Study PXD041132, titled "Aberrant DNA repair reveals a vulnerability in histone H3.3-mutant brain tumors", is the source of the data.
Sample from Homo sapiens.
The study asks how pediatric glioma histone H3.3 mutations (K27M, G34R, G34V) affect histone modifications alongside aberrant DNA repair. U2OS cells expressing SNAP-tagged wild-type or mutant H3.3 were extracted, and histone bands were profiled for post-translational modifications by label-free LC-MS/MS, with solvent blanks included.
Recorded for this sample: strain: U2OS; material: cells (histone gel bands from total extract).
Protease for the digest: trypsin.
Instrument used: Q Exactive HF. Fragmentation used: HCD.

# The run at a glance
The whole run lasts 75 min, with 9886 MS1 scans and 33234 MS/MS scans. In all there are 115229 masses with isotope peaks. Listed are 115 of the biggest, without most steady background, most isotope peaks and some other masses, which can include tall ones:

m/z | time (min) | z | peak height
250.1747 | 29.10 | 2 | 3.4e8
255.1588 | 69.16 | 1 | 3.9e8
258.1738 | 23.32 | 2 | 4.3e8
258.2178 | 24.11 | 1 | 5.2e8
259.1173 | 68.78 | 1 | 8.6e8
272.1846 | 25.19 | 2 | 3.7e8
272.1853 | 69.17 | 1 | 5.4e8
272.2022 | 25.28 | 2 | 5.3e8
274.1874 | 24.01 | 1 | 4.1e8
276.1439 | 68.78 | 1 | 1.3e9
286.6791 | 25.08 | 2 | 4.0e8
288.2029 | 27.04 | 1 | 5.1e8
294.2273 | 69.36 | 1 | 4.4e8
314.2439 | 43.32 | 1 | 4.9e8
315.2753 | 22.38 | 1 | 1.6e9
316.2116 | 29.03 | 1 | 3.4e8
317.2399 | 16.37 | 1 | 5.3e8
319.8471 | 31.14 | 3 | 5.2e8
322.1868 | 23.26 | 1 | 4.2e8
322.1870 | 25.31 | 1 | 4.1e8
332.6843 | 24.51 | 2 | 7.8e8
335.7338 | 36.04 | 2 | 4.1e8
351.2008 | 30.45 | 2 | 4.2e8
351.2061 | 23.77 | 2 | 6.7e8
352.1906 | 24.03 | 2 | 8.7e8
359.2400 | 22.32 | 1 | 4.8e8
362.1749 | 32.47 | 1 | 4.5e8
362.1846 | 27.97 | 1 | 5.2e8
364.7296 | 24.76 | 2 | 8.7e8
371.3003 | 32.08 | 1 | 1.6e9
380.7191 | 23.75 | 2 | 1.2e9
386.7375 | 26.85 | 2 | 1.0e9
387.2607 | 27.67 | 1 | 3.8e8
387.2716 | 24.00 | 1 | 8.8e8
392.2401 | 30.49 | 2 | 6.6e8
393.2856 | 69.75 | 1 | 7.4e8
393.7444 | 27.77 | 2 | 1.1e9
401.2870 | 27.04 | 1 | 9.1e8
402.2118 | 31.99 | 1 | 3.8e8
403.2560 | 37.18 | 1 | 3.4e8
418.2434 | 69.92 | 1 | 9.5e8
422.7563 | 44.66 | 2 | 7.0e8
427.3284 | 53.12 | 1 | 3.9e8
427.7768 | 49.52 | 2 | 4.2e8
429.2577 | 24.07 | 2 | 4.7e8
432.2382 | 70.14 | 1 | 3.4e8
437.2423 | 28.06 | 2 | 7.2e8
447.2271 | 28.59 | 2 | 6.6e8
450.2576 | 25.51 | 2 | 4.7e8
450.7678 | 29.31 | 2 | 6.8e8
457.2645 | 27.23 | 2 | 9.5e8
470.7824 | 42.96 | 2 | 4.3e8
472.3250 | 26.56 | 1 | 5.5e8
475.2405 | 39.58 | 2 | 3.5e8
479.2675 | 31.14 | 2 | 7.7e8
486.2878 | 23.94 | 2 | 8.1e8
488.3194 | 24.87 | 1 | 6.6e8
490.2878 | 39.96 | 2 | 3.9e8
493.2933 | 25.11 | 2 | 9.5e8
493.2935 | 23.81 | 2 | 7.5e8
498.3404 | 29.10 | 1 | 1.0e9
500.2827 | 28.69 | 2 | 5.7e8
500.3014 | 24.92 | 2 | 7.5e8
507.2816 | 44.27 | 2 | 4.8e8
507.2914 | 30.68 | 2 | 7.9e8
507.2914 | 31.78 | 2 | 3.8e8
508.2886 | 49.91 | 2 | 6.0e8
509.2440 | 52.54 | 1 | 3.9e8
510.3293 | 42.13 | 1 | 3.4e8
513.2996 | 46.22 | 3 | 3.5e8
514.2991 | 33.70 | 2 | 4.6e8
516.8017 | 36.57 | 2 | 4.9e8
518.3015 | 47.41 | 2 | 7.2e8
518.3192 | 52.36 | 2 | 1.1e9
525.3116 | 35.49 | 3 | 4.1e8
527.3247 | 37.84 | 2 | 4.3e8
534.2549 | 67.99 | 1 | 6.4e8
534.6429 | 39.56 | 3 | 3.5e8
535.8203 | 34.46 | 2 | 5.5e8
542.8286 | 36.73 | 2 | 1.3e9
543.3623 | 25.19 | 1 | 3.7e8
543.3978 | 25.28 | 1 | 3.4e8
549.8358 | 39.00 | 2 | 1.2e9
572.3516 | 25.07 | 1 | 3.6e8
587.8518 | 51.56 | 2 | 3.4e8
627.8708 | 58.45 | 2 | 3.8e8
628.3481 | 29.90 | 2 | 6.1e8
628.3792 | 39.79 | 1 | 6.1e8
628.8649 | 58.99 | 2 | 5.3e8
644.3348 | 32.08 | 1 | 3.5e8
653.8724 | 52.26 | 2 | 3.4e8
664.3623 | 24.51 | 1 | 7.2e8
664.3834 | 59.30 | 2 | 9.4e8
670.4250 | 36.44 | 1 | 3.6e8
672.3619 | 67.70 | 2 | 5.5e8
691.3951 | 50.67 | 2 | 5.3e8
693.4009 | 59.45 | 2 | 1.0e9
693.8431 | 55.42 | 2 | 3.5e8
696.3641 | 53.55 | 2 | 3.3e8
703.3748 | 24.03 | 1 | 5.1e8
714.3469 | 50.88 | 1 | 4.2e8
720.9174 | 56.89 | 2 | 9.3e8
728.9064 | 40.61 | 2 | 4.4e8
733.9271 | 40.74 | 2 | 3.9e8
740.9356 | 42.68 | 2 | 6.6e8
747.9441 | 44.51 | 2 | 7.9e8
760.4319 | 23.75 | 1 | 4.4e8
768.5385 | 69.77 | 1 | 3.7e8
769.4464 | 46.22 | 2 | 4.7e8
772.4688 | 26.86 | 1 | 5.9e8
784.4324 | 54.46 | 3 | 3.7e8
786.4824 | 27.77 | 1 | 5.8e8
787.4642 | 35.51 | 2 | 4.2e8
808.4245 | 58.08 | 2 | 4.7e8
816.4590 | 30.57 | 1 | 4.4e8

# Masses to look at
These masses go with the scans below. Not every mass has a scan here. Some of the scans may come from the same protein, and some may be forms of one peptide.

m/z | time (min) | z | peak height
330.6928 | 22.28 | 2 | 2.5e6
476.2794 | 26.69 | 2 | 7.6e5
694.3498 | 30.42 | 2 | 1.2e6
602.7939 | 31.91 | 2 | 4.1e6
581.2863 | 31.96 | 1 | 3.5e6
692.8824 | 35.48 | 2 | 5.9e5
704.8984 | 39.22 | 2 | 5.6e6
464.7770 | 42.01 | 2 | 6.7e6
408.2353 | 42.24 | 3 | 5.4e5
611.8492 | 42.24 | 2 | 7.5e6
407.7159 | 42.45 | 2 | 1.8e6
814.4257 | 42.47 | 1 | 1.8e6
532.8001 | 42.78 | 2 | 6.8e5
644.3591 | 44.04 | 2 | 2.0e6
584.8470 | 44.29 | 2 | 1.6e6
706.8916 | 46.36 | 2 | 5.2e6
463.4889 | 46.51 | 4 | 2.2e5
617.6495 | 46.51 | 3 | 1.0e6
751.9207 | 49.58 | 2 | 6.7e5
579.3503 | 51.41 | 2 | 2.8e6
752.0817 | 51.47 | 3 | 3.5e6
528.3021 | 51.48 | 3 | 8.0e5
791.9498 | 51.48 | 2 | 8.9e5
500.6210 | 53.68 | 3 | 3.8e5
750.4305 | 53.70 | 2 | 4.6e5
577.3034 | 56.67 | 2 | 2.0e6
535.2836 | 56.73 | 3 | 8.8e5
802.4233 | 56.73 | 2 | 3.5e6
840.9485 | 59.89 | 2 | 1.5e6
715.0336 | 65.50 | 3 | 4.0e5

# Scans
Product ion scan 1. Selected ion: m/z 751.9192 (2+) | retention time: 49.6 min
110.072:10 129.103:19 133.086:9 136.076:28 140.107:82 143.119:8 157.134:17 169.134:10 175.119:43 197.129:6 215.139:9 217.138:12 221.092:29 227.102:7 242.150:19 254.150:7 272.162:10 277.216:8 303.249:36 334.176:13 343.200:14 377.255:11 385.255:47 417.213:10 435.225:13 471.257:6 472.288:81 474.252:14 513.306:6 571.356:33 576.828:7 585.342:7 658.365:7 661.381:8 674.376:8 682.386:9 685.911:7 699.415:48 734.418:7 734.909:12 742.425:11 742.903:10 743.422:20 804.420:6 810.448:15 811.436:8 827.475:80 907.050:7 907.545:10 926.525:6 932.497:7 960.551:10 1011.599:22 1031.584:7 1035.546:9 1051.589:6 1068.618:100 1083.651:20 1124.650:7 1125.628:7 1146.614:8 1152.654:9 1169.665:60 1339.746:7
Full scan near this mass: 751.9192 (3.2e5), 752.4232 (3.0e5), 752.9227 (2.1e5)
What it could be: {"YGLTGK[Propionyl]QQVSPIR": "90%"}
Peak assignments:
1068.62 → y9
472.29 → y4
827.48 → y7
1169.67 → y10
699.42 → y6
385.26 → y3
175.12 → y1
571.36 → y5
221.09 → b2
136.08 → immonium Y
1011.60 → y8
242.15 → int GK[Propionyl]
810.45 → y7-NH3
343.20 → int TGK[Propionyl]
435.23 → b4
334.18 → b3
417.21 → b4-H2O
272.16 → int GLT
215.14 → int LT
682.39 → y6-NH3
661.38 → y12-H2O^2
576.83 → y10-NH3^2
254.15 → int GLT-H2O
585.34 → y10^2
804.42 → b7
1051.59 → y9-NH3
471.26 → int TGK[Propionyl]Q
197.13 → int LT-H2O

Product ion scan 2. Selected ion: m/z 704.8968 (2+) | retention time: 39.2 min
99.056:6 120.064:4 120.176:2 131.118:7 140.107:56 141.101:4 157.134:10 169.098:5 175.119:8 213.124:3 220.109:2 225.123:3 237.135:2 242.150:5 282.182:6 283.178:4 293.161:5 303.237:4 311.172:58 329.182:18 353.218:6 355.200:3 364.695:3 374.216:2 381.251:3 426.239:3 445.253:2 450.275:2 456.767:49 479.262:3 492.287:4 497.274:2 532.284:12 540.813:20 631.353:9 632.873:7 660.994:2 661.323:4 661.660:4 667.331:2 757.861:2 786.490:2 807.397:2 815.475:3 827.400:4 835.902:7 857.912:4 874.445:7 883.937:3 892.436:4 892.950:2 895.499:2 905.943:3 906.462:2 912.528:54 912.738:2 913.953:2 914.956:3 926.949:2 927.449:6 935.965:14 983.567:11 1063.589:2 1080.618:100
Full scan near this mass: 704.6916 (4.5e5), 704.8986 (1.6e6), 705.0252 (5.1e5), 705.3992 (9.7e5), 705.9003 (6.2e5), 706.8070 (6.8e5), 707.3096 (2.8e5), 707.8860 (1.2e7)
What it could be: {"GSK[Propionyl]PAPK[Propionyl]VSAAQR": "90%"}
Peak assignments:
1080.62 → y10
311.17 → b3-H2O
912.53 → y8
456.77 → y8^2
540.81 → y10^2
329.18 → b3
532.28 → y5
983.57 → y9
631.35 → y6
175.12 → y1
632.87 → y11^2
353.22 → int K[Propionyl]PA
282.18 → int K[Propionyl]P
169.10 → int PA
492.29 → y9^2
479.26 → b5-H2O
815.48 → y7
381.25 → int PK[Propionyl]V
426.24 → b4
445.25 → y4
497.27 → b5
1063.59 → y10-NH3
450.28 → int K[Propionyl]PAP
374.22 → y3
895.50 → y8-NH3

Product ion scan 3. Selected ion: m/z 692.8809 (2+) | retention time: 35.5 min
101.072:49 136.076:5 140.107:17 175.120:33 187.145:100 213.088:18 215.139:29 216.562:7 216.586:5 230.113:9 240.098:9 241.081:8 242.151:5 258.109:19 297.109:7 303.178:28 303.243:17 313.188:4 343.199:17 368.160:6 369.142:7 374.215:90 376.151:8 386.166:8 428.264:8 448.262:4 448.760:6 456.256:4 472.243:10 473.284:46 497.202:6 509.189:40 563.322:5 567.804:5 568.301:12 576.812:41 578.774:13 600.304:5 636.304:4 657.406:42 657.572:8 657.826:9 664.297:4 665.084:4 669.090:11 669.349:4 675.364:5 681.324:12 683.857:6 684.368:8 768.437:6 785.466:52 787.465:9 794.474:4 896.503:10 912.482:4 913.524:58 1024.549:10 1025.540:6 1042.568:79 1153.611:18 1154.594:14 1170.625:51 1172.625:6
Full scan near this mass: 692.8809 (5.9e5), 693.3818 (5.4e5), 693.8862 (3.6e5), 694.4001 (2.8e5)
What it could be: {"TLQEQQK[Propionyl]VAQR": "90%"}
Peak assignments:
187.15 → a2
374.22 → y3
1042.57 → y8
913.52 → y7
785.47 → y6
1170.63 → y9
101.07 → immonium Q
473.28 → y4
657.41 → y5
576.81 → y9-H2O^2
175.12 → y1
215.14 → b2
303.18 → y2
258.11 → int QE
343.20 → b3
896.50 → y7-NH3
1024.55 → y8-H2O
472.24 → b4
230.11 → int QE-CO
240.10 → int QE-H2O
684.37 → parent-NH3^2
386.17 → int QEQ
768.44 → y6-NH3
368.16 → int QEQ-H2O
1025.54 → y8-NH3
242.15 → int LQ
600.30 → b5
456.26 → y4-NH3
912.48 → b7
313.19 → int QK[Propionyl]

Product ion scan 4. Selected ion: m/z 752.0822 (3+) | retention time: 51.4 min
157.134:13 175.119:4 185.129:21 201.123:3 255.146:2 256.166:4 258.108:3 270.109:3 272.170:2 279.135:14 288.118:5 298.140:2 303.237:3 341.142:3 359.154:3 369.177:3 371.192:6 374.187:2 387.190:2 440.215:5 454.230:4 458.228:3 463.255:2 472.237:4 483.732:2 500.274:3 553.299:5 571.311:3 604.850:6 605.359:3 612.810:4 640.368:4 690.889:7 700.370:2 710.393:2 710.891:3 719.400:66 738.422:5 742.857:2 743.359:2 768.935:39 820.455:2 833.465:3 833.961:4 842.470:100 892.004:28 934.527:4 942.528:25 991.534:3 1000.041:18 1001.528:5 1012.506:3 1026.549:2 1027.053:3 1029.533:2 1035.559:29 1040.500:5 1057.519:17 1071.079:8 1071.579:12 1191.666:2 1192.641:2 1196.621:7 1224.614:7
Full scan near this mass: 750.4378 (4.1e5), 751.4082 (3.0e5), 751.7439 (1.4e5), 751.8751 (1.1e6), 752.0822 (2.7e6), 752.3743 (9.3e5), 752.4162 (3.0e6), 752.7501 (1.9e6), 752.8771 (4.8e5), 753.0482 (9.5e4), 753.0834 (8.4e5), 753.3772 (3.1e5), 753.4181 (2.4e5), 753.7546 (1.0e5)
What it could be: {"LAADTVFVGTAGTVGRPK[Propionyl]NAPR": "80%"}
Peak assignments:
842.47 → y16^2
719.40 → y14^2
768.94 → y15^2
1035.56 → y20^2
892.00 → y17^2
942.53 → y18^2
185.13 → b2
1000.04 → y19^2
157.13 → a2
1071.58 → y21^2+i
1071.08 → y21^2
690.89 → y13^2
371.19 → b4
604.85 → y11^2
553.30 → b6-H2O
738.42 → y6
288.12 → int ADT
256.17 → b3
175.12 → y1
454.23 → b5-H2O
640.37 → y12^2
833.96 → y16-NH3^2
934.53 → y8-NH3
472.24 → b5
270.11 → int ADT-H2O
258.11 → int AAD
1027.05 → y20-NH3^2
571.31 → b6
991.53 → y19-NH3^2
201.12 → int TV
833.47 → y16-H2O^2
359.15 → int AADT
710.89 → y14-NH3^2
272.17 → y2
255.15 → y2-NH3
1026.55 → y20-H2O^2
1191.67 → y11-NH3
710.39 → y14-H2O^2
387.19 → int ADTV
700.37 → b7-H2O

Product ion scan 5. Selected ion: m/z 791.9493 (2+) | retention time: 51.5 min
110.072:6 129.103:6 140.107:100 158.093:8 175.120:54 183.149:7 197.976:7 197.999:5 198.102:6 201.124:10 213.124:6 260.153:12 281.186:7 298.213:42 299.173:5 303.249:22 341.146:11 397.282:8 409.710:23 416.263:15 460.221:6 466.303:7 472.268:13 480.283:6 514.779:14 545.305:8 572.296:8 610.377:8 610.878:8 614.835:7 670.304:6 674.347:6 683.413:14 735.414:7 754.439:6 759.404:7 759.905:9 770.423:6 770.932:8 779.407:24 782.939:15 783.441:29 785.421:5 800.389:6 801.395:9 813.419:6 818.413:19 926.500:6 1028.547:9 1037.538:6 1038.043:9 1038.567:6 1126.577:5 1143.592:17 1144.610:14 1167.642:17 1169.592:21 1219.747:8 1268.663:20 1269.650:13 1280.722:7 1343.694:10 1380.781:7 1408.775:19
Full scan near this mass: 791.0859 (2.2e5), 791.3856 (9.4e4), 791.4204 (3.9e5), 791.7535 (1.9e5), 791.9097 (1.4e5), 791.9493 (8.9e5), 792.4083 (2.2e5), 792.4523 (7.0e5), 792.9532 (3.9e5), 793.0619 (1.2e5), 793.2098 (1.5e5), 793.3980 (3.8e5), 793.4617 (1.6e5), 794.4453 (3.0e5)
What it could be: {"LK[Propionyl]VNELREELQR": "90%"}
Peak assignments:
175.12 → y1
298.21 → b2
783.44 → parent-NH3^2
1169.59 → y9-NH3
1268.66 → y10-NH3
1408.78 → b11
1167.64 → b9
782.94 → parent-H2O^2
416.26 → y3
472.27 → y7^2
545.31 → y4
158.09 → y1-NH3
397.28 → b3
735.41 → y11^2
1280.72 → b10
281.19 → b2-NH3
1380.78 → a11
674.35 → y5
926.50 → y7-NH3
813.42 → y6-NH3

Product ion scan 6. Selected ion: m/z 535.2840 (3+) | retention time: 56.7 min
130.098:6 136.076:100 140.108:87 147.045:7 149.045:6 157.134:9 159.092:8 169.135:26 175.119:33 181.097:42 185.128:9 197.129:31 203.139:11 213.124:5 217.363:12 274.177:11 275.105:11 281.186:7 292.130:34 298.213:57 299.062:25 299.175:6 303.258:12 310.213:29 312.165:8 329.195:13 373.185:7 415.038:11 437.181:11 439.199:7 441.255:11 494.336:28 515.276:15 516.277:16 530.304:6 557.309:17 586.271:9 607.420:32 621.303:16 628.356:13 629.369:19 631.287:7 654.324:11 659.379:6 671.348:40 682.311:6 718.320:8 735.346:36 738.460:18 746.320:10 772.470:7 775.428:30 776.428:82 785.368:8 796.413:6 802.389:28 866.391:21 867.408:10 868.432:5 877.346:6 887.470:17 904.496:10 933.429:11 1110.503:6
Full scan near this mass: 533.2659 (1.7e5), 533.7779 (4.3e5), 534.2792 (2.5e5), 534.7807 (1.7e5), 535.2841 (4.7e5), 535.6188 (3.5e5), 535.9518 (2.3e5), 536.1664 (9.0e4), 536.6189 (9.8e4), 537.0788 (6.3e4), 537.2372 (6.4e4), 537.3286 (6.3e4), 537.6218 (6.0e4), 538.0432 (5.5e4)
What it could be: {"IK[Propionyl]PVLMMNK[Propionyl]M[Oxidation]DR": "85%"}
Peak assignments:
298.21 → b2
671.35 → y5-CH4SO
735.35 → y5
175.12 → y1
607.42 → b5
310.21 → int PVL
494.34 → b4
802.39 → y6-CH4SO
866.39 → y6
738.46 → b6
557.31 → y4-CH4SO
621.30 → y4
437.18 → y3
933.43 → y7-CH4SO
441.26 → int PVLM
718.32 → y5-NH3
281.19 → b2-NH3
373.19 → y3-CH4SO
1110.50 → y8

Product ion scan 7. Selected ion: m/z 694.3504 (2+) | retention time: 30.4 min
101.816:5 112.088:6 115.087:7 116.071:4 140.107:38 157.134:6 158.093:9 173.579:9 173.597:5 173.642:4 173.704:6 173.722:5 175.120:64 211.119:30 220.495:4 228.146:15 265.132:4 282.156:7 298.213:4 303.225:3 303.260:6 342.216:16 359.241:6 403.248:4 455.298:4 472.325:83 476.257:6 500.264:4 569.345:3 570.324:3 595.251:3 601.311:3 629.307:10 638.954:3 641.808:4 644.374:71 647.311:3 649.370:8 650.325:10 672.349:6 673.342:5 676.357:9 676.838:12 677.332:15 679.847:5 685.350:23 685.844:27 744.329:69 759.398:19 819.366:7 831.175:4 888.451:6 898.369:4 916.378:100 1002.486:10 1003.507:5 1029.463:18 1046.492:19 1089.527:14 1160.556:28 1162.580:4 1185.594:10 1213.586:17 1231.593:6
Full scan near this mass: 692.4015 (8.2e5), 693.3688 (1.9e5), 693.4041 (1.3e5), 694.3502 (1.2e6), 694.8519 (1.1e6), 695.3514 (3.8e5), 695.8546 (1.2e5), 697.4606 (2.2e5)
What it could be: {"ARASNEDGDIK[Propionyl]R": "90%"}
Peak assignments:
916.38 → b9
472.33 → y3
644.37 → y5
744.33 → b7
175.12 → y1
211.12 → b2-NH3
1160.56 → y10
685.84 → parent-NH3^2
685.35 → parent-H2O^2
759.40 → y6
1029.46 → b10
1213.59 → b11
342.22 → y2-NH3
228.15 → b2
1089.53 → y9
1185.59 → a11
1002.49 → y8
650.33 → y11-NH3^2
629.31 → b6
158.09 → y1-NH3
282.16 → b3-NH3
112.09 → immonium R-NH3
359.24 → y2
888.45 → y7
455.30 → y3-NH3
298.21 → int IK[Propionyl]
500.26 → b5
898.37 → b9-H2O
569.35 → y4-H2O
601.31 → a6
570.32 → y4-NH3

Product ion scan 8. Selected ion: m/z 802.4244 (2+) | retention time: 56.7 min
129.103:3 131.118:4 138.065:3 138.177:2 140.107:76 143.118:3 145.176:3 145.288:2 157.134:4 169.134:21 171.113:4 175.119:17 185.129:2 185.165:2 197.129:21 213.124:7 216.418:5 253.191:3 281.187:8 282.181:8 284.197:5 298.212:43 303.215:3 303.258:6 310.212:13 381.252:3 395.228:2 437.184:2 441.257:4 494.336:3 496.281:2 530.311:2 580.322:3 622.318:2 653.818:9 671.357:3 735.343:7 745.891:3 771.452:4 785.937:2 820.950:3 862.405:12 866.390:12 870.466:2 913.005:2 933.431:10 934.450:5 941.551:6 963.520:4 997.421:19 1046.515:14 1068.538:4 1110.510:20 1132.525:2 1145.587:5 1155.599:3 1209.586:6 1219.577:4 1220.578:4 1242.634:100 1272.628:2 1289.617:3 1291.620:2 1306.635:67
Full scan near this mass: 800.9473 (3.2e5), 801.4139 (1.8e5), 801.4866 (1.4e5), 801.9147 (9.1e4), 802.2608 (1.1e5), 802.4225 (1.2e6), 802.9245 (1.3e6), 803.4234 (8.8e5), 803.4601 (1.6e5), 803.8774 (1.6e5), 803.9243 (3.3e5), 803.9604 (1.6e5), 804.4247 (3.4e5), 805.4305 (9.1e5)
The same neutral mass as scan 6, in a different charge state and at about the same time. Recurring here: scan 6's b2, b4, y1, y3, y5, y6 and y8.
What it could be: {"IK[Propionyl]PVLMMNK[Propionyl]M[Oxidation]DR": "90%"}
Peak assignments:
1242.63 → y10-CH4SO
1306.64 → y10
298.21 → b2
1110.51 → y8
997.42 → y7
175.12 → y1
1046.52 → y8-CH4SO
310.21 → int PVL
866.39 → y6
933.43 → y7-CH4SO
653.82 → y10^2
281.19 → b2-NH3
735.34 → y5
1209.59 → y9
1145.59 → y9-CH4SO
381.25 → int K[Propionyl]PV
745.89 → y11^2
494.34 → b4
1289.62 → y10-NH3
437.18 → y3

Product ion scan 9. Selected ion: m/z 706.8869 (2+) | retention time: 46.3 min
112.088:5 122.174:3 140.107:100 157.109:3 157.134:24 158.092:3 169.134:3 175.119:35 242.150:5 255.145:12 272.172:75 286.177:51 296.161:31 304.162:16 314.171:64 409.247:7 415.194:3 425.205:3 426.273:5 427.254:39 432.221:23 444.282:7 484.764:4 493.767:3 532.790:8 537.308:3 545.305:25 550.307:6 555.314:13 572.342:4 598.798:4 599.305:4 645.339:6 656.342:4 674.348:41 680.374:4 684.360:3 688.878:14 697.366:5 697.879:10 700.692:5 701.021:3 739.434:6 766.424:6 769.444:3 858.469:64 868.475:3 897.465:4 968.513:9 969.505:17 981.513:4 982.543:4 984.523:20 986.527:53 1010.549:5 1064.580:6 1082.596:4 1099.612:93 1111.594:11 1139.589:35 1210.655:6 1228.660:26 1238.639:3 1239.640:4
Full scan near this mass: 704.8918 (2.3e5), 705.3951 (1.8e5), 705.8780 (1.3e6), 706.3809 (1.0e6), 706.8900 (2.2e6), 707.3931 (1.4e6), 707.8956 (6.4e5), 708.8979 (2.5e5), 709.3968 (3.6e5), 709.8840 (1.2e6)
What it could be: {"K[Propionyl]ELQK[Propionyl]ELQER": "90%"}
Peak assignments:
1099.61 → y8
858.47 → y6
314.17 → b2
986.53 → y7
286.18 → a2
674.35 → y5
427.25 → b3
175.12 → y1
296.16 → b2-H2O
1228.66 → y9
545.31 → y4
157.13 → a1
432.22 → y3
969.51 → y7-NH3
304.16 → y2
555.31 → b4
697.88 → parent-H2O^2
968.51 → y7-H2O
409.25 → b3-H2O
550.31 → y8^2
739.43 → b5
1210.66 → y9-H2O
242.15 → int LQ
112.09 → immonium R-NH3
426.27 → int LQK[Propionyl]
484.76 → y7-H2O^2
656.34 → y5-H2O
158.09 → y1-NH3
537.31 → b4-H2O
868.48 → b6
493.77 → y7^2
415.19 → y3-NH3
157.11 → y1-H2O

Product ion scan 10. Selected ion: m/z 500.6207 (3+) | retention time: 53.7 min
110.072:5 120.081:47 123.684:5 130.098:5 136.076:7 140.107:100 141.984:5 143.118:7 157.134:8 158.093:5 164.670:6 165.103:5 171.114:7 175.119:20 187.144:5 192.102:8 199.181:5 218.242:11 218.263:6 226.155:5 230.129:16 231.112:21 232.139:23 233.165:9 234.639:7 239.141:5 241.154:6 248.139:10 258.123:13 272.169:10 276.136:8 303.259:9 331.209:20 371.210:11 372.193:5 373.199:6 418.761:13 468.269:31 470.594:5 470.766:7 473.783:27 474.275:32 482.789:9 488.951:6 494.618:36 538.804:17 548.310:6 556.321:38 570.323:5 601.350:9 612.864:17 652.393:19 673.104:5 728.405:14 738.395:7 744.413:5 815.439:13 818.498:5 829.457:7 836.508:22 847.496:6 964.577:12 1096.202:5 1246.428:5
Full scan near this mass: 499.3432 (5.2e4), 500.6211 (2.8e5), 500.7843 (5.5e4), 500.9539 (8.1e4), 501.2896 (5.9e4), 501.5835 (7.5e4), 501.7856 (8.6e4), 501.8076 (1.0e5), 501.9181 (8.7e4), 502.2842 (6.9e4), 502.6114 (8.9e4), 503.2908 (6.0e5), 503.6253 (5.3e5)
What it could be: {"QFLFQK[Propionyl]K[Propionyl]HVGR": "90%"}
Peak assignments:
120.08 → immonium F
556.32 → y8^2
494.62 → parent-H2O^3
474.28 → y7-NH3^2
468.27 → y4
232.14 → y2
836.51 → y6
175.12 → y1
331.21 → y3
652.39 → y5
612.86 → y9^2
418.76 → y6^2
258.12 → b2-H2O
964.58 → y7
371.21 → b3-H2O
248.14 → a2
482.79 → y7^2
276.14 → b2
234.64 → y4^2
158.09 → y1-NH3
110.07 → immonium H
372.19 → b3-NH3

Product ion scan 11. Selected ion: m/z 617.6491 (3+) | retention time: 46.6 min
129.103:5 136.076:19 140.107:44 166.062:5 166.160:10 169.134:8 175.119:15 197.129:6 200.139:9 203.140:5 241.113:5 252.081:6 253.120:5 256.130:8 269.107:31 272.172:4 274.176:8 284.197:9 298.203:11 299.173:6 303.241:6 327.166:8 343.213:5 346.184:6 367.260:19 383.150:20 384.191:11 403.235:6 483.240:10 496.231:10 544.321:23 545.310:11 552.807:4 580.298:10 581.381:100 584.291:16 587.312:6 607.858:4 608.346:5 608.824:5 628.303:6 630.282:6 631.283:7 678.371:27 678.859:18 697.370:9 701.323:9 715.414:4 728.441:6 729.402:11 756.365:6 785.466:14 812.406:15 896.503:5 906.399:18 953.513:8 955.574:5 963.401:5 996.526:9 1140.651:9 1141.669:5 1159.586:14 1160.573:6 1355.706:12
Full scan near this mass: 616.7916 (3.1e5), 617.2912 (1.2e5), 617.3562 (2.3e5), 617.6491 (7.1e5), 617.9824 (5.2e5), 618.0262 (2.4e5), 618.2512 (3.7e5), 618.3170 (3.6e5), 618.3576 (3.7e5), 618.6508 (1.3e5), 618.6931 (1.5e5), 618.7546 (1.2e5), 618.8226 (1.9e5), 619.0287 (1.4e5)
What it could be: {"MHNIPVYK[Propionyl]DITHGNR": "90%"}
Peak assignments:
269.11 → b2
383.15 → b3
136.08 → immonium Y
584.29 → y5
812.41 → y7
175.12 → y1
1159.59 → y9
1355.71 → y11
483.24 → y4
496.23 → b4
580.30 → y9^2
996.53 → y8
697.37 → y6
346.18 → y3
241.11 → a2

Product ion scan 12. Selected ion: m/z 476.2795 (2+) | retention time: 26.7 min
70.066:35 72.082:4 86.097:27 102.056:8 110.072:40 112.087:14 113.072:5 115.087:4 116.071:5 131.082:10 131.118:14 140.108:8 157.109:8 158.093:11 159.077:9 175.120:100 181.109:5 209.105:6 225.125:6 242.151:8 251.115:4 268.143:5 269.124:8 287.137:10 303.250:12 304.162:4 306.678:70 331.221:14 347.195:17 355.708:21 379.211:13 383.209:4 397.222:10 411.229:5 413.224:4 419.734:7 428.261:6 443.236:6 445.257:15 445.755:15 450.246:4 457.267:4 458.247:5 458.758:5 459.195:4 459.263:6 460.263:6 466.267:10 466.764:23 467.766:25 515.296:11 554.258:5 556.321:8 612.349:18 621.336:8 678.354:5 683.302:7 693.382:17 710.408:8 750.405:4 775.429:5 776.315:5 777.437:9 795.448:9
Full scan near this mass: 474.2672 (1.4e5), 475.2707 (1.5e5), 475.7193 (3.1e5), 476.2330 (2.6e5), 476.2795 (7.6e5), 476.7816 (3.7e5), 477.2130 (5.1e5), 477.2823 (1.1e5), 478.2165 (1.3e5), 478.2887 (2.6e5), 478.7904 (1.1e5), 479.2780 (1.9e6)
What it could be: {"LQHLERR": "99%"}
Peak assignments:
175.12 → y1
110.07 → immonium H
86.10 → immonium L/I
467.77 → parent-NH3^2
355.71 → y5^2
347.20 → y5-NH3^2
693.38 → y5-NH3
112.09 → immonium R-NH3
331.22 → y2
379.21 → b3
158.09 → y1-NH3
777.44 → b6
157.11 → y1-H2O
102.06 → immonium E
556.32 → y4-NH3
621.34 → b5
242.15 → b2
710.41 → y5
419.73 → y6^2
225.13 → b2-NH3
443.24 → y3-NH3
460.26 → y3
411.23 → y6-NH3^2

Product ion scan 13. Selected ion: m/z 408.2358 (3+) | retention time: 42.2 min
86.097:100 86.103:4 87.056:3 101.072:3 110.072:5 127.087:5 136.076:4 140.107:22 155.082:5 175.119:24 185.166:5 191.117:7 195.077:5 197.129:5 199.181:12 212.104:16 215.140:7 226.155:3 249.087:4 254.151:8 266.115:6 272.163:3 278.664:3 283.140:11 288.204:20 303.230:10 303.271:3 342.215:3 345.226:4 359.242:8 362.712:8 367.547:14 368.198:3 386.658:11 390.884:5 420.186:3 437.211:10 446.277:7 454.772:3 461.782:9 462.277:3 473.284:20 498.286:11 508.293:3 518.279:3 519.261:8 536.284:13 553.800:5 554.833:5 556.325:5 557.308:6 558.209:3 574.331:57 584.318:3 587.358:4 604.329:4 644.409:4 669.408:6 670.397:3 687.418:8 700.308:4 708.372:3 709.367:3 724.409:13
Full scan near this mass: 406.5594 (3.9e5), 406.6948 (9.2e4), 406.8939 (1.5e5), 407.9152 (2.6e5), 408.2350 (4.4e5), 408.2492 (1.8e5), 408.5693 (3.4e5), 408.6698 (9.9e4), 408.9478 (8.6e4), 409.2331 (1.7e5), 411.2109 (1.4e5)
What it could be: {"NPAPGVLTNK[Propionyl]R": "90%"}
Peak assignments:
86.10 → immonium L/I
574.33 → y4
175.12 → y1
473.28 → y3
212.10 → b2
536.28 → b6
283.14 → b3
437.21 → b5
461.78 → y8-H2O^2
359.24 → y2
254.15 → int PGV
687.42 → y5
519.26 → b6-NH3
215.14 → int LT
557.31 → y4-NH3
669.41 → y5-H2O
266.12 → b3-NH3
127.09 → int PG-CO
197.13 → int LT-H2O
195.08 → b2-NH3
554.83 → y10^2
556.33 → y4-H2O
155.08 → int PG
420.19 → b5-NH3
518.28 → b6-H2O
87.06 → a1
670.40 → y5-NH3
508.29 → a6
342.22 → y2-NH3
278.66 → y4-H2O^2

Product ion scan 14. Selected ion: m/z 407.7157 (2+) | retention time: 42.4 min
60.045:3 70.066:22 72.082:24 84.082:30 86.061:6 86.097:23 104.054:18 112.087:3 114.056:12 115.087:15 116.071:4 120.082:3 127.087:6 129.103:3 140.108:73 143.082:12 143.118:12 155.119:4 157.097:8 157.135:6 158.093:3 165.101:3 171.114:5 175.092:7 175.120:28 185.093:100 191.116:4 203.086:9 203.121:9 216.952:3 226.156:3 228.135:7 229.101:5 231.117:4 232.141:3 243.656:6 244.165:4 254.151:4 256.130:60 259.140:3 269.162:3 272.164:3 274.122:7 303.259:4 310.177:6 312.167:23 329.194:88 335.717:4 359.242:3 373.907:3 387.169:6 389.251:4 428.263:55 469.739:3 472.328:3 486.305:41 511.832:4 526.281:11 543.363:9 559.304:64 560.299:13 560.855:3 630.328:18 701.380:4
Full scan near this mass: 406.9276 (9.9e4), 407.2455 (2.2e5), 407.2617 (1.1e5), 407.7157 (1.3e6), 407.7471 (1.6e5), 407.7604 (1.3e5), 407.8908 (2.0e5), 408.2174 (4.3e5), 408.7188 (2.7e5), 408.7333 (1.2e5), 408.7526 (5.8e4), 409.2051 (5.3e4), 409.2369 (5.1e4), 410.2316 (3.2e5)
What it could be: {"[Acetyl]-AAAMVPGR": "99%"}
Peak assignments:
185.09 → b2
329.19 → y3
559.30 → y5
256.13 → b3
428.26 → y4
175.12 → y1
72.08 → immonium V
312.17 → y3-NH3
70.07 → immonium P
104.05 → immonium M
115.09 → int AA-CO
114.06 → b1
143.08 → int AA
203.09 → int AM
203.12 → int MV-CO
157.10 → a2
228.14 → a3
175.09 → int AM-CO
274.12 → int AAM
86.06 → a1
387.17 → b4
231.12 → int MV
254.15 → int VPG
701.38 → y7
158.09 → y1-NH3
112.09 → immonium R-NH3
232.14 → y2

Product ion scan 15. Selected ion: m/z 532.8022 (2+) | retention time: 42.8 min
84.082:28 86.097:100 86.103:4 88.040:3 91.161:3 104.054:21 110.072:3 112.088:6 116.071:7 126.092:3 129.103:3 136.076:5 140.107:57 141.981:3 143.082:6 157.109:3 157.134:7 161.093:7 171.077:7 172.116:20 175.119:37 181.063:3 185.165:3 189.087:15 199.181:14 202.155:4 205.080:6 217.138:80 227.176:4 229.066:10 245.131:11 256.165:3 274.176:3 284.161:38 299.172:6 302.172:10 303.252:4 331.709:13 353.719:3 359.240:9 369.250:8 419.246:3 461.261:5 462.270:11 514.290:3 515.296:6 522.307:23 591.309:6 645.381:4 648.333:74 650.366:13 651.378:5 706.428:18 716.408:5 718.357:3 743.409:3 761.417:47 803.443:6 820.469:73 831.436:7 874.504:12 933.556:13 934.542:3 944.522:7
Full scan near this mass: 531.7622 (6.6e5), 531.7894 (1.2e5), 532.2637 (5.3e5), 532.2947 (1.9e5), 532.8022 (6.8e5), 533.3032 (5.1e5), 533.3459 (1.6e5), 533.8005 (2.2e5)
What it could be: {"MINK[Propionyl]YK[Propionyl]R": "90%"}
Peak assignments:
86.10 → immonium L/I
217.14 → a2
820.47 → y5
175.12 → y1
522.31 → y3
104.05 → immonium M
706.43 → y4
933.56 → y6
245.13 → b2
359.24 → y2
112.09 → immonium R-NH3
299.17 → int NK[Propionyl]
803.44 → y5-NH3
136.08 → immonium Y
157.11 → y1-H2O
353.72 → y4^2

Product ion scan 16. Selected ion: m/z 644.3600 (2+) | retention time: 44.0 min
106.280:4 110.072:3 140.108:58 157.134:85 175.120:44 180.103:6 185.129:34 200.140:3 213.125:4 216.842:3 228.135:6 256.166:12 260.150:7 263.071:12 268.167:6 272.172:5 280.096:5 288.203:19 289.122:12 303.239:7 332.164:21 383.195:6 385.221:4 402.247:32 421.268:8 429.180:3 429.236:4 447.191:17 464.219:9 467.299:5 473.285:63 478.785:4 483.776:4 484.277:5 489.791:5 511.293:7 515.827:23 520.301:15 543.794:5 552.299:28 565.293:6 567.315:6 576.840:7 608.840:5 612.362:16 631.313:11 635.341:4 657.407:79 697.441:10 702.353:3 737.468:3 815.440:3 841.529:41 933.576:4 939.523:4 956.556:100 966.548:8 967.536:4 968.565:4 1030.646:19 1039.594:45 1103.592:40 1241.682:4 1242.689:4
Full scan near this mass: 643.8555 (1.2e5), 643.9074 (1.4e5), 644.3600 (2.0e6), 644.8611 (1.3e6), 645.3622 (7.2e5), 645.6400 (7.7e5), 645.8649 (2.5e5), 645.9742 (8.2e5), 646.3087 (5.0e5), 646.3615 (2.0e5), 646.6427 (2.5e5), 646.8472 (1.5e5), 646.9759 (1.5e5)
What it could be: {"AIM[Oxidation]DK[Propionyl]K[Propionyl]ANIR": "90%"}
Peak assignments:
956.56 → y7
157.13 → a2
657.41 → y5
473.29 → y4
1039.59 → y8-CH4SO
175.12 → y1
841.53 → y6
1103.59 → y8
185.13 → b2
402.25 → y3
552.30 → y8^2
332.16 → b3
288.20 → y2
447.19 → b4
612.36 → parent-CH4SO^2
520.30 → y8-CH4SO^2
263.07 → int M[Oxidation]D
256.17 → int K[Propionyl]A
631.31 → b5
421.27 → y6^2
576.84 → y9-CH4SO^2
268.17 → b3-CH4SO
383.20 → b4-CH4SO
567.32 → b5-CH4SO
228.14 → int NI
484.28 → int DK[Propionyl]K[Propionyl]
608.84 → y9^2
385.22 → y3-NH3
478.79 → y7^2
939.52 → y7-NH3
815.44 → b6
429.18 → b4-H2O
200.14 → int NI-CO

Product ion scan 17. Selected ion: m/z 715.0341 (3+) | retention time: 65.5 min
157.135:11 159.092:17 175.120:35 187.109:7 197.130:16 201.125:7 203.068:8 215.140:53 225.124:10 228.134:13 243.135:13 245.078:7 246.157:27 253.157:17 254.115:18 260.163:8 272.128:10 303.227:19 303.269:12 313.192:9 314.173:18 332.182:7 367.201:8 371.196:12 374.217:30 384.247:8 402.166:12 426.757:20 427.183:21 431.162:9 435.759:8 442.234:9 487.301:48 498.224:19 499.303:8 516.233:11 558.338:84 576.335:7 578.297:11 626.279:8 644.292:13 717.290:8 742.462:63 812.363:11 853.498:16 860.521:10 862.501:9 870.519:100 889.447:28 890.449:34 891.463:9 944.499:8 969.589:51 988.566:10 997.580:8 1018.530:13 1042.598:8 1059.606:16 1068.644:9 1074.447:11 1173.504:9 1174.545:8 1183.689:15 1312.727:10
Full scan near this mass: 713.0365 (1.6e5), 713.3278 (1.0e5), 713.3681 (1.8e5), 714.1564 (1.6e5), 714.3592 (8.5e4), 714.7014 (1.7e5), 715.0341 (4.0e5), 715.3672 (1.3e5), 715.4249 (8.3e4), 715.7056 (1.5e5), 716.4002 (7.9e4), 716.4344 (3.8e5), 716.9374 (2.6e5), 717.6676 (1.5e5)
What it could be: {"EISDAQWEDVVQK[Propionyl]ALQAR isolated at M+1": "90%"}
Peak assignments:
870.52 → y7
558.34 → y5
742.46 → y6
215.14 → a2
969.59 → y8
487.30 → y4
175.12 → y1
374.22 → y3
246.16 → y2
427.18 → b4-H2O
498.22 → b5-H2O
314.17 → int DVV
159.09 → immonium W
853.50 → y7-NH3
1183.69 → y10
243.14 → b2
644.29 → b6
228.13 → int VQ
402.17 → int SDAQ
1074.45 → b9
812.36 → b7-H2O
516.23 → b5
1312.73 → y11
225.12 → b2-H2O
442.23 → int DVVQ
1173.50 → b10
203.07 → int SD
435.76 → y7^2
626.28 → b6-H2O
201.13 → int IS
245.08 → int ED

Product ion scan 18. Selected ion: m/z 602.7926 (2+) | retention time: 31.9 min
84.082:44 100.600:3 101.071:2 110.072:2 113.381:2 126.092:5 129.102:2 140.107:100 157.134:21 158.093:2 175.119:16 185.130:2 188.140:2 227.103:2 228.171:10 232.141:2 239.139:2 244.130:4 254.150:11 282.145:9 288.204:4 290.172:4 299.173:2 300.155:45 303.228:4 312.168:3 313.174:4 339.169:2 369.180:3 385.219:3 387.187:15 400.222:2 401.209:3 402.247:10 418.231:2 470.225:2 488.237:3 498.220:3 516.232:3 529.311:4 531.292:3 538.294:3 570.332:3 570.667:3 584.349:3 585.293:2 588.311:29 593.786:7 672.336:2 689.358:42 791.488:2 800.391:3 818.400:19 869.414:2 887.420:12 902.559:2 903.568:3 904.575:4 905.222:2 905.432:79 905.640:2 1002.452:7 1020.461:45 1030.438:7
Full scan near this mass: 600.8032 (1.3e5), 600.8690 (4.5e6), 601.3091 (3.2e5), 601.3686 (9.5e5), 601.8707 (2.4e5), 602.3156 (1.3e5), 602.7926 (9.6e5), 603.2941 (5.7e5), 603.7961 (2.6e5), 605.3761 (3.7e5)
What it could be: {"K[Propionyl]DSETGENIR": "85%"}
Peak assignments:
905.43 → y8
300.16 → b2
1020.46 → y9
689.36 → y6
588.31 → y5
157.13 → a1
818.40 → y7
175.12 → y1
387.19 → b3
887.42 → y8-H2O
402.25 → y3
282.15 → b2-H2O
1002.45 → y9-H2O
593.79 → parent-H2O^2
288.20 → y2
369.18 → b3-H2O
800.39 → y7-H2O
516.23 → b4
488.24 → a4
385.22 → y3-NH3
498.22 → b4-H2O
531.29 → y4
158.09 → y1-NH3
672.34 → y6-NH3

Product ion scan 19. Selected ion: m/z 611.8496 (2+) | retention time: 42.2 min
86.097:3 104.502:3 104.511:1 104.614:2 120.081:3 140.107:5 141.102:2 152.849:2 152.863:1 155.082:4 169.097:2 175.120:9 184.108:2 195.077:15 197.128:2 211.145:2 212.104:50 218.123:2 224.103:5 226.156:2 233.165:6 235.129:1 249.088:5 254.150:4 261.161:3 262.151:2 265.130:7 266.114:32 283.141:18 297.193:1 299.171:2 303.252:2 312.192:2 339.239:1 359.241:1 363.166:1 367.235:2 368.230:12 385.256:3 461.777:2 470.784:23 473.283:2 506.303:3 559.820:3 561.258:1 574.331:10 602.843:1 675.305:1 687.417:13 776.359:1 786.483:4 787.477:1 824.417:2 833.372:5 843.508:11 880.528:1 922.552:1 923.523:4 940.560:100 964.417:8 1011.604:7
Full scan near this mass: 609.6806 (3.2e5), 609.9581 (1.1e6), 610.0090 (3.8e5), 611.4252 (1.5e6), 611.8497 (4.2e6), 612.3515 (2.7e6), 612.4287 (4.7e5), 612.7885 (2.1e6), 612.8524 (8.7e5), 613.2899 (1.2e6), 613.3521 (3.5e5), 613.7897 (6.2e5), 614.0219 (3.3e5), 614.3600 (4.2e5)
Same neutral mass as scan 13, at another charge and at about the same time. Recurring here: scan 13's b2, b3, y1, y2, y3, y4 and y5.
What it could be: {"NPAPGVLTNK[Propionyl]R": "90%"}
Peak assignments:
940.56 → y8
212.10 → b2
266.11 → b3-NH3
470.78 → y8^2
283.14 → b3
195.08 → b2-NH3
687.42 → y5
843.51 → y7
574.33 → y4
175.12 → y1
1011.60 → y9
265.13 → b3-H2O
254.15 → int PGV
786.48 → y6
155.08 → int PG
506.30 → y9^2
86.10 → immonium L/I
184.11 → a2
299.17 → int NK[Propionyl]
169.10 → int PA
473.28 → y3
141.10 → int PA-CO
461.78 → y8-H2O^2
367.24 → int PGVL
602.84 → parent-H2O^2
359.24 → y2
922.55 → y8-H2O
363.17 → b4-NH3

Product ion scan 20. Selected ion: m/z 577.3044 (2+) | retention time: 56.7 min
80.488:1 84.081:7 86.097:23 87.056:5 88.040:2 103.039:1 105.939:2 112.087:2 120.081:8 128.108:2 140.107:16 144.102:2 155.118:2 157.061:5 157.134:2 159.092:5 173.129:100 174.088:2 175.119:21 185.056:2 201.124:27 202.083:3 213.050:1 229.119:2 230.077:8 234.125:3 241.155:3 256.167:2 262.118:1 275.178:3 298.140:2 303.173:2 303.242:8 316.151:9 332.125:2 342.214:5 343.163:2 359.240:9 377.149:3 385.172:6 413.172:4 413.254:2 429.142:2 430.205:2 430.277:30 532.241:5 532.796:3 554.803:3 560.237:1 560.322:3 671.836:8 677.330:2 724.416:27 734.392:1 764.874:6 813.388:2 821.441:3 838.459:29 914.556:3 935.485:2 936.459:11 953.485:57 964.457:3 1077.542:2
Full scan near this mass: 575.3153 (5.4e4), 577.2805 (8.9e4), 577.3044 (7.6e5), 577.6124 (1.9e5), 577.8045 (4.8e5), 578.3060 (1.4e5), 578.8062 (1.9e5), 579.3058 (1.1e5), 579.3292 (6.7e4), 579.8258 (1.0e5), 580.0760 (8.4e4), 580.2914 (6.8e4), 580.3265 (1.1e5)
What it could be: {"SLDNFFAK[Propionyl]R": "90%"}
Peak assignments:
173.13 → a2
953.49 → y7
430.28 → y3
838.46 → y6
201.12 → b2
724.42 → y5
86.10 → immonium L/I
175.12 → y1
936.46 → y7-NH3
359.24 → y2
316.15 → b3
230.08 → int DN
120.08 → immonium F
342.21 → y2-NH3
87.06 → immonium N
413.17 → b4-NH3
202.08 → int DN-CO
234.13 → int NF-CO
377.15 → int DNF
560.32 → y4-NH3
229.12 → int LD
413.25 → y3-NH3
298.14 → b3-H2O
112.09 → immonium R-NH3
88.04 → immonium D
343.16 → int LDN
256.17 → int AK[Propionyl]
560.24 → b5-NH3
262.12 → int NF

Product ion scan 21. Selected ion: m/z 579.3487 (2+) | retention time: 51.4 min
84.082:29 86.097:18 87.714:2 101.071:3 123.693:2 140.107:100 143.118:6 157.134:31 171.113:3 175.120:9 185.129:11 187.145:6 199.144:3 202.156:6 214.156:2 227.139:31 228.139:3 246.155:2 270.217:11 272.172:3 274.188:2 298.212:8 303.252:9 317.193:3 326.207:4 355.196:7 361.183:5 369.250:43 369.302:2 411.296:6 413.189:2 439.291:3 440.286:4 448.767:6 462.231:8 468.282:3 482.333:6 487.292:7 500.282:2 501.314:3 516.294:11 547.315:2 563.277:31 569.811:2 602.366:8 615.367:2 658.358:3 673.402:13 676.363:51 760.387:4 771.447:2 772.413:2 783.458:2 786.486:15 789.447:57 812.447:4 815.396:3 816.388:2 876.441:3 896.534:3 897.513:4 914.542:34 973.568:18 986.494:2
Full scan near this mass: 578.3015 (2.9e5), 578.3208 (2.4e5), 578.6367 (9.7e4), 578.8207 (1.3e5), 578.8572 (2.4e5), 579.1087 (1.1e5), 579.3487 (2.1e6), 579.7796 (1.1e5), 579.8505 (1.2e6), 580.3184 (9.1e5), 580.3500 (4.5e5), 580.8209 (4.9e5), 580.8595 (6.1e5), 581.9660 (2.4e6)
What it could be: {"ALK[Propionyl]LLTTGRE": "90%"}
Peak assignments:
789.45 → y7
676.36 → y6
369.25 → b3
157.13 → a2
563.28 → y5
973.57 → y8
86.10 → immonium L/I
185.13 → b2
298.21 → b5^2
462.23 → y4
487.29 → y8^2
482.33 → b4
411.30 → int LK[Propionyl]L
361.18 → y3
658.36 → y6-H2O
772.41 → y7-NH3

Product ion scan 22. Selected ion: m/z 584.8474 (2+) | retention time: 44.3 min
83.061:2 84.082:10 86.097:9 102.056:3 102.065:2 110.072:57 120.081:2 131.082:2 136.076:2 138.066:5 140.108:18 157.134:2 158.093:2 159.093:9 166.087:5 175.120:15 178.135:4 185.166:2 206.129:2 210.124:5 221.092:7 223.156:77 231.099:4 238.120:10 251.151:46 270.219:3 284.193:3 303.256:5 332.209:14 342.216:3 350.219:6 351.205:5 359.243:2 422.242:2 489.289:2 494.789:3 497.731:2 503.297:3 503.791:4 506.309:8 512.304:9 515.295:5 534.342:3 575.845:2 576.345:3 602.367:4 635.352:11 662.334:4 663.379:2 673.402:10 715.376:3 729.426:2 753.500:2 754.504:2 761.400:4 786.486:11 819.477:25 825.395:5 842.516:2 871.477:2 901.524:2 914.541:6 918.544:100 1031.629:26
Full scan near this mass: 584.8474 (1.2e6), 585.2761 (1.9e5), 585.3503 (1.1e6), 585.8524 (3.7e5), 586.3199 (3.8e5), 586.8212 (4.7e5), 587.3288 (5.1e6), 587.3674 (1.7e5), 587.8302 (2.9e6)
What it could be: {"HIVK[Propionyl]EFK[Propionyl]R": "90%"}
Peak assignments:
918.54 → y6
223.16 → a2
110.07 → immonium H
251.15 → b2
1031.63 → y7
819.48 → y5
175.12 → y1
332.21 → b3-H2O
635.35 → y4
86.10 → immonium L/I
506.31 → y3
350.22 → b3
102.06 → immonium E
534.34 → b4
342.22 → y2-NH3
901.52 → y6-NH3
663.38 → b5
158.09 → y1-NH3
489.29 → y3-NH3
575.85 → parent-H2O^2
359.24 → y2
120.08 → immonium F

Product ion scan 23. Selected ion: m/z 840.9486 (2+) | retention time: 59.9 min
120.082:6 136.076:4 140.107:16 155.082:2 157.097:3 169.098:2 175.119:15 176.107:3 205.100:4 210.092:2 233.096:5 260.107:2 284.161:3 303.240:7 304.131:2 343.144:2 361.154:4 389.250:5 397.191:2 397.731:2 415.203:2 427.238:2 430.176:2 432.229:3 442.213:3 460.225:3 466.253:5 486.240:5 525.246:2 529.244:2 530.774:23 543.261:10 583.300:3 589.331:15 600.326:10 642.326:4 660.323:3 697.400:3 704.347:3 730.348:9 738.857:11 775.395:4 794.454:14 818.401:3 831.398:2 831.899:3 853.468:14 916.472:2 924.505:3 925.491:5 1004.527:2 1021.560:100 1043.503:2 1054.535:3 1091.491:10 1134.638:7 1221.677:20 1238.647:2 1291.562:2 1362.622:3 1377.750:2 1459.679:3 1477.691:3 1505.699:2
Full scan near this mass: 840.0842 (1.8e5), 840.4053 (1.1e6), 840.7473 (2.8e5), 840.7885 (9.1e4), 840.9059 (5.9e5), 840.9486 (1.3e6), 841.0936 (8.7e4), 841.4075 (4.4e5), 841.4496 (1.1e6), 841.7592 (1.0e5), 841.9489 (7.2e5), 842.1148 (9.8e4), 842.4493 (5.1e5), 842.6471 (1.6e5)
What it could be: {"TMAGVSLPAPGVPAWAR": "99%"}
Peak assignments:
1021.56 → y10
1221.68 → y12
175.12 → y1
853.47 → y8
600.33 → y5
1134.64 → y11
233.10 → b2
925.49 → b10
486.24 → y4-NH3
205.10 → a2
361.15 → b4
642.33 → b7-H2O
157.10 → int GV
432.23 → y3
924.51 → y9
583.30 → y5-NH3
442.21 → b5-H2O
460.23 → b5
1377.75 → y14
415.20 → y3-NH3
427.24 → y8^2
529.24 → b6-H2O
343.14 → b4-H2O
304.13 → b3
260.11 → int MAG
169.10 → int PA
1004.53 → y10-NH3
155.08 → int PG

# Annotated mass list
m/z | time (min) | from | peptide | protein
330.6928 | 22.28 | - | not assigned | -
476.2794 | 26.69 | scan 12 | LQHLERR | TSPYL5
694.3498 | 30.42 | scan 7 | ARASNEDGDIK[Propionyl]R | UBA2
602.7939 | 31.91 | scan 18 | K[Propionyl]DSETGENIR | HSPA9
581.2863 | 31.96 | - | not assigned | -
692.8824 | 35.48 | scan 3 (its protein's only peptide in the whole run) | TLQEQQK[Propionyl]VAQR | TTC33 (rests on one peptide)
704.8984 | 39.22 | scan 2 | GSK[Propionyl]PAPK[Propionyl]VSAAQR | HP1BP3
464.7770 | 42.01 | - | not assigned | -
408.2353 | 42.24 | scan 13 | NPAPGVLTNK[Propionyl]R | ZC2HC1A
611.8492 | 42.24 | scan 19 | NPAPGVLTNK[Propionyl]R | ZC2HC1A
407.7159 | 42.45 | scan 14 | [Acetyl]-AAAMVPGR | DNPH1
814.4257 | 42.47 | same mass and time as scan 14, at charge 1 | [Acetyl]-AAAMVPGR | DNPH1
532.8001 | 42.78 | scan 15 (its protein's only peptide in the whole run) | MINK[Propionyl]YK[Propionyl]R | CLPTM1 (rests on one peptide)
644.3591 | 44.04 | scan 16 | AIM[Oxidation]DK[Propionyl]K[Propionyl]ANIR | EEF2
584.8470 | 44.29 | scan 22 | HIVK[Propionyl]EFK[Propionyl]R | HSPA9
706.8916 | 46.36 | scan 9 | K[Propionyl]ELQK[Propionyl]ELQER | BZW2
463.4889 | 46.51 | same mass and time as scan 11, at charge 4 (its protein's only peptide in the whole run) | MHNIPVYK[Propionyl]DITHGNR | MRPL49 (rests on one peptide)
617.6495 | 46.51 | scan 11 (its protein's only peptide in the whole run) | MHNIPVYK[Propionyl]DITHGNR | MRPL49 (rests on one peptide)
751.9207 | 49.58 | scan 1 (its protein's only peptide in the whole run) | YGLTGK[Propionyl]QQVSPIR | ABCF2 (rests on one peptide)
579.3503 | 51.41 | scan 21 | ALK[Propionyl]LLTTGRE | VTA1
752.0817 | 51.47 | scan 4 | LAADTVFVGTAGTVGRPK[Propionyl]NAPR (uncertain) | TSPYL5, if the peptide is right
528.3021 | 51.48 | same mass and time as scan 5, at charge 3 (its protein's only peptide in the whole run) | LK[Propionyl]VNELREELQR | HNRNPUL1 (rests on one peptide)
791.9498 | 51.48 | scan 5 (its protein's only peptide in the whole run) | LK[Propionyl]VNELREELQR | HNRNPUL1 (rests on one peptide)
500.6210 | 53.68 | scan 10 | QFLFQK[Propionyl]K[Propionyl]HVGR | UBA2
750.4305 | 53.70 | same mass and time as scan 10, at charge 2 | QFLFQK[Propionyl]K[Propionyl]HVGR | UBA2
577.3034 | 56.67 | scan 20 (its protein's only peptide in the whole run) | SLDNFFAK[Propionyl]R | CDV3 (rests on one peptide)
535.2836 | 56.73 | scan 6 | IK[Propionyl]PVLMMNK[Propionyl]M[Oxidation]DR | EEF2
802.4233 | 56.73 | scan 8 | IK[Propionyl]PVLMMNK[Propionyl]M[Oxidation]DR | EEF2
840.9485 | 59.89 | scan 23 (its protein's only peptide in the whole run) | TMAGVSLPAPGVPAWAR | MEA1 (rests on one peptide)
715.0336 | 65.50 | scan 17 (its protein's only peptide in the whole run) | EISDAQWEDVVQK[Propionyl]ALQAR isolated at M+1 | MEA1 (rests on one peptide)

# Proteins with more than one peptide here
- Scans 6, 8 and 16: 2 peptides of Elongation factor 2 (EEF2, P13639). These scans cover residues 11-20 and 151-162 of its 858 residues.
- Scans 7 and 10: 2 peptides of SUMO-activating enzyme subunit 2 (UBA2, Q9UBT2). These scans cover residues 60-70 and 226-237 of its 640 residues.
- Scans 17 and 23: 2 peptides of Male-enhanced antigen 1 (MEA1, Q16626). These scans cover residues 144-178 of its 185 residues.
- Scans 18 and 22: 2 peptides of Stress-70 protein, mitochondrial (HSPA9, P38646). These scans cover residues 285-292 and 625-634 of its 679 residues.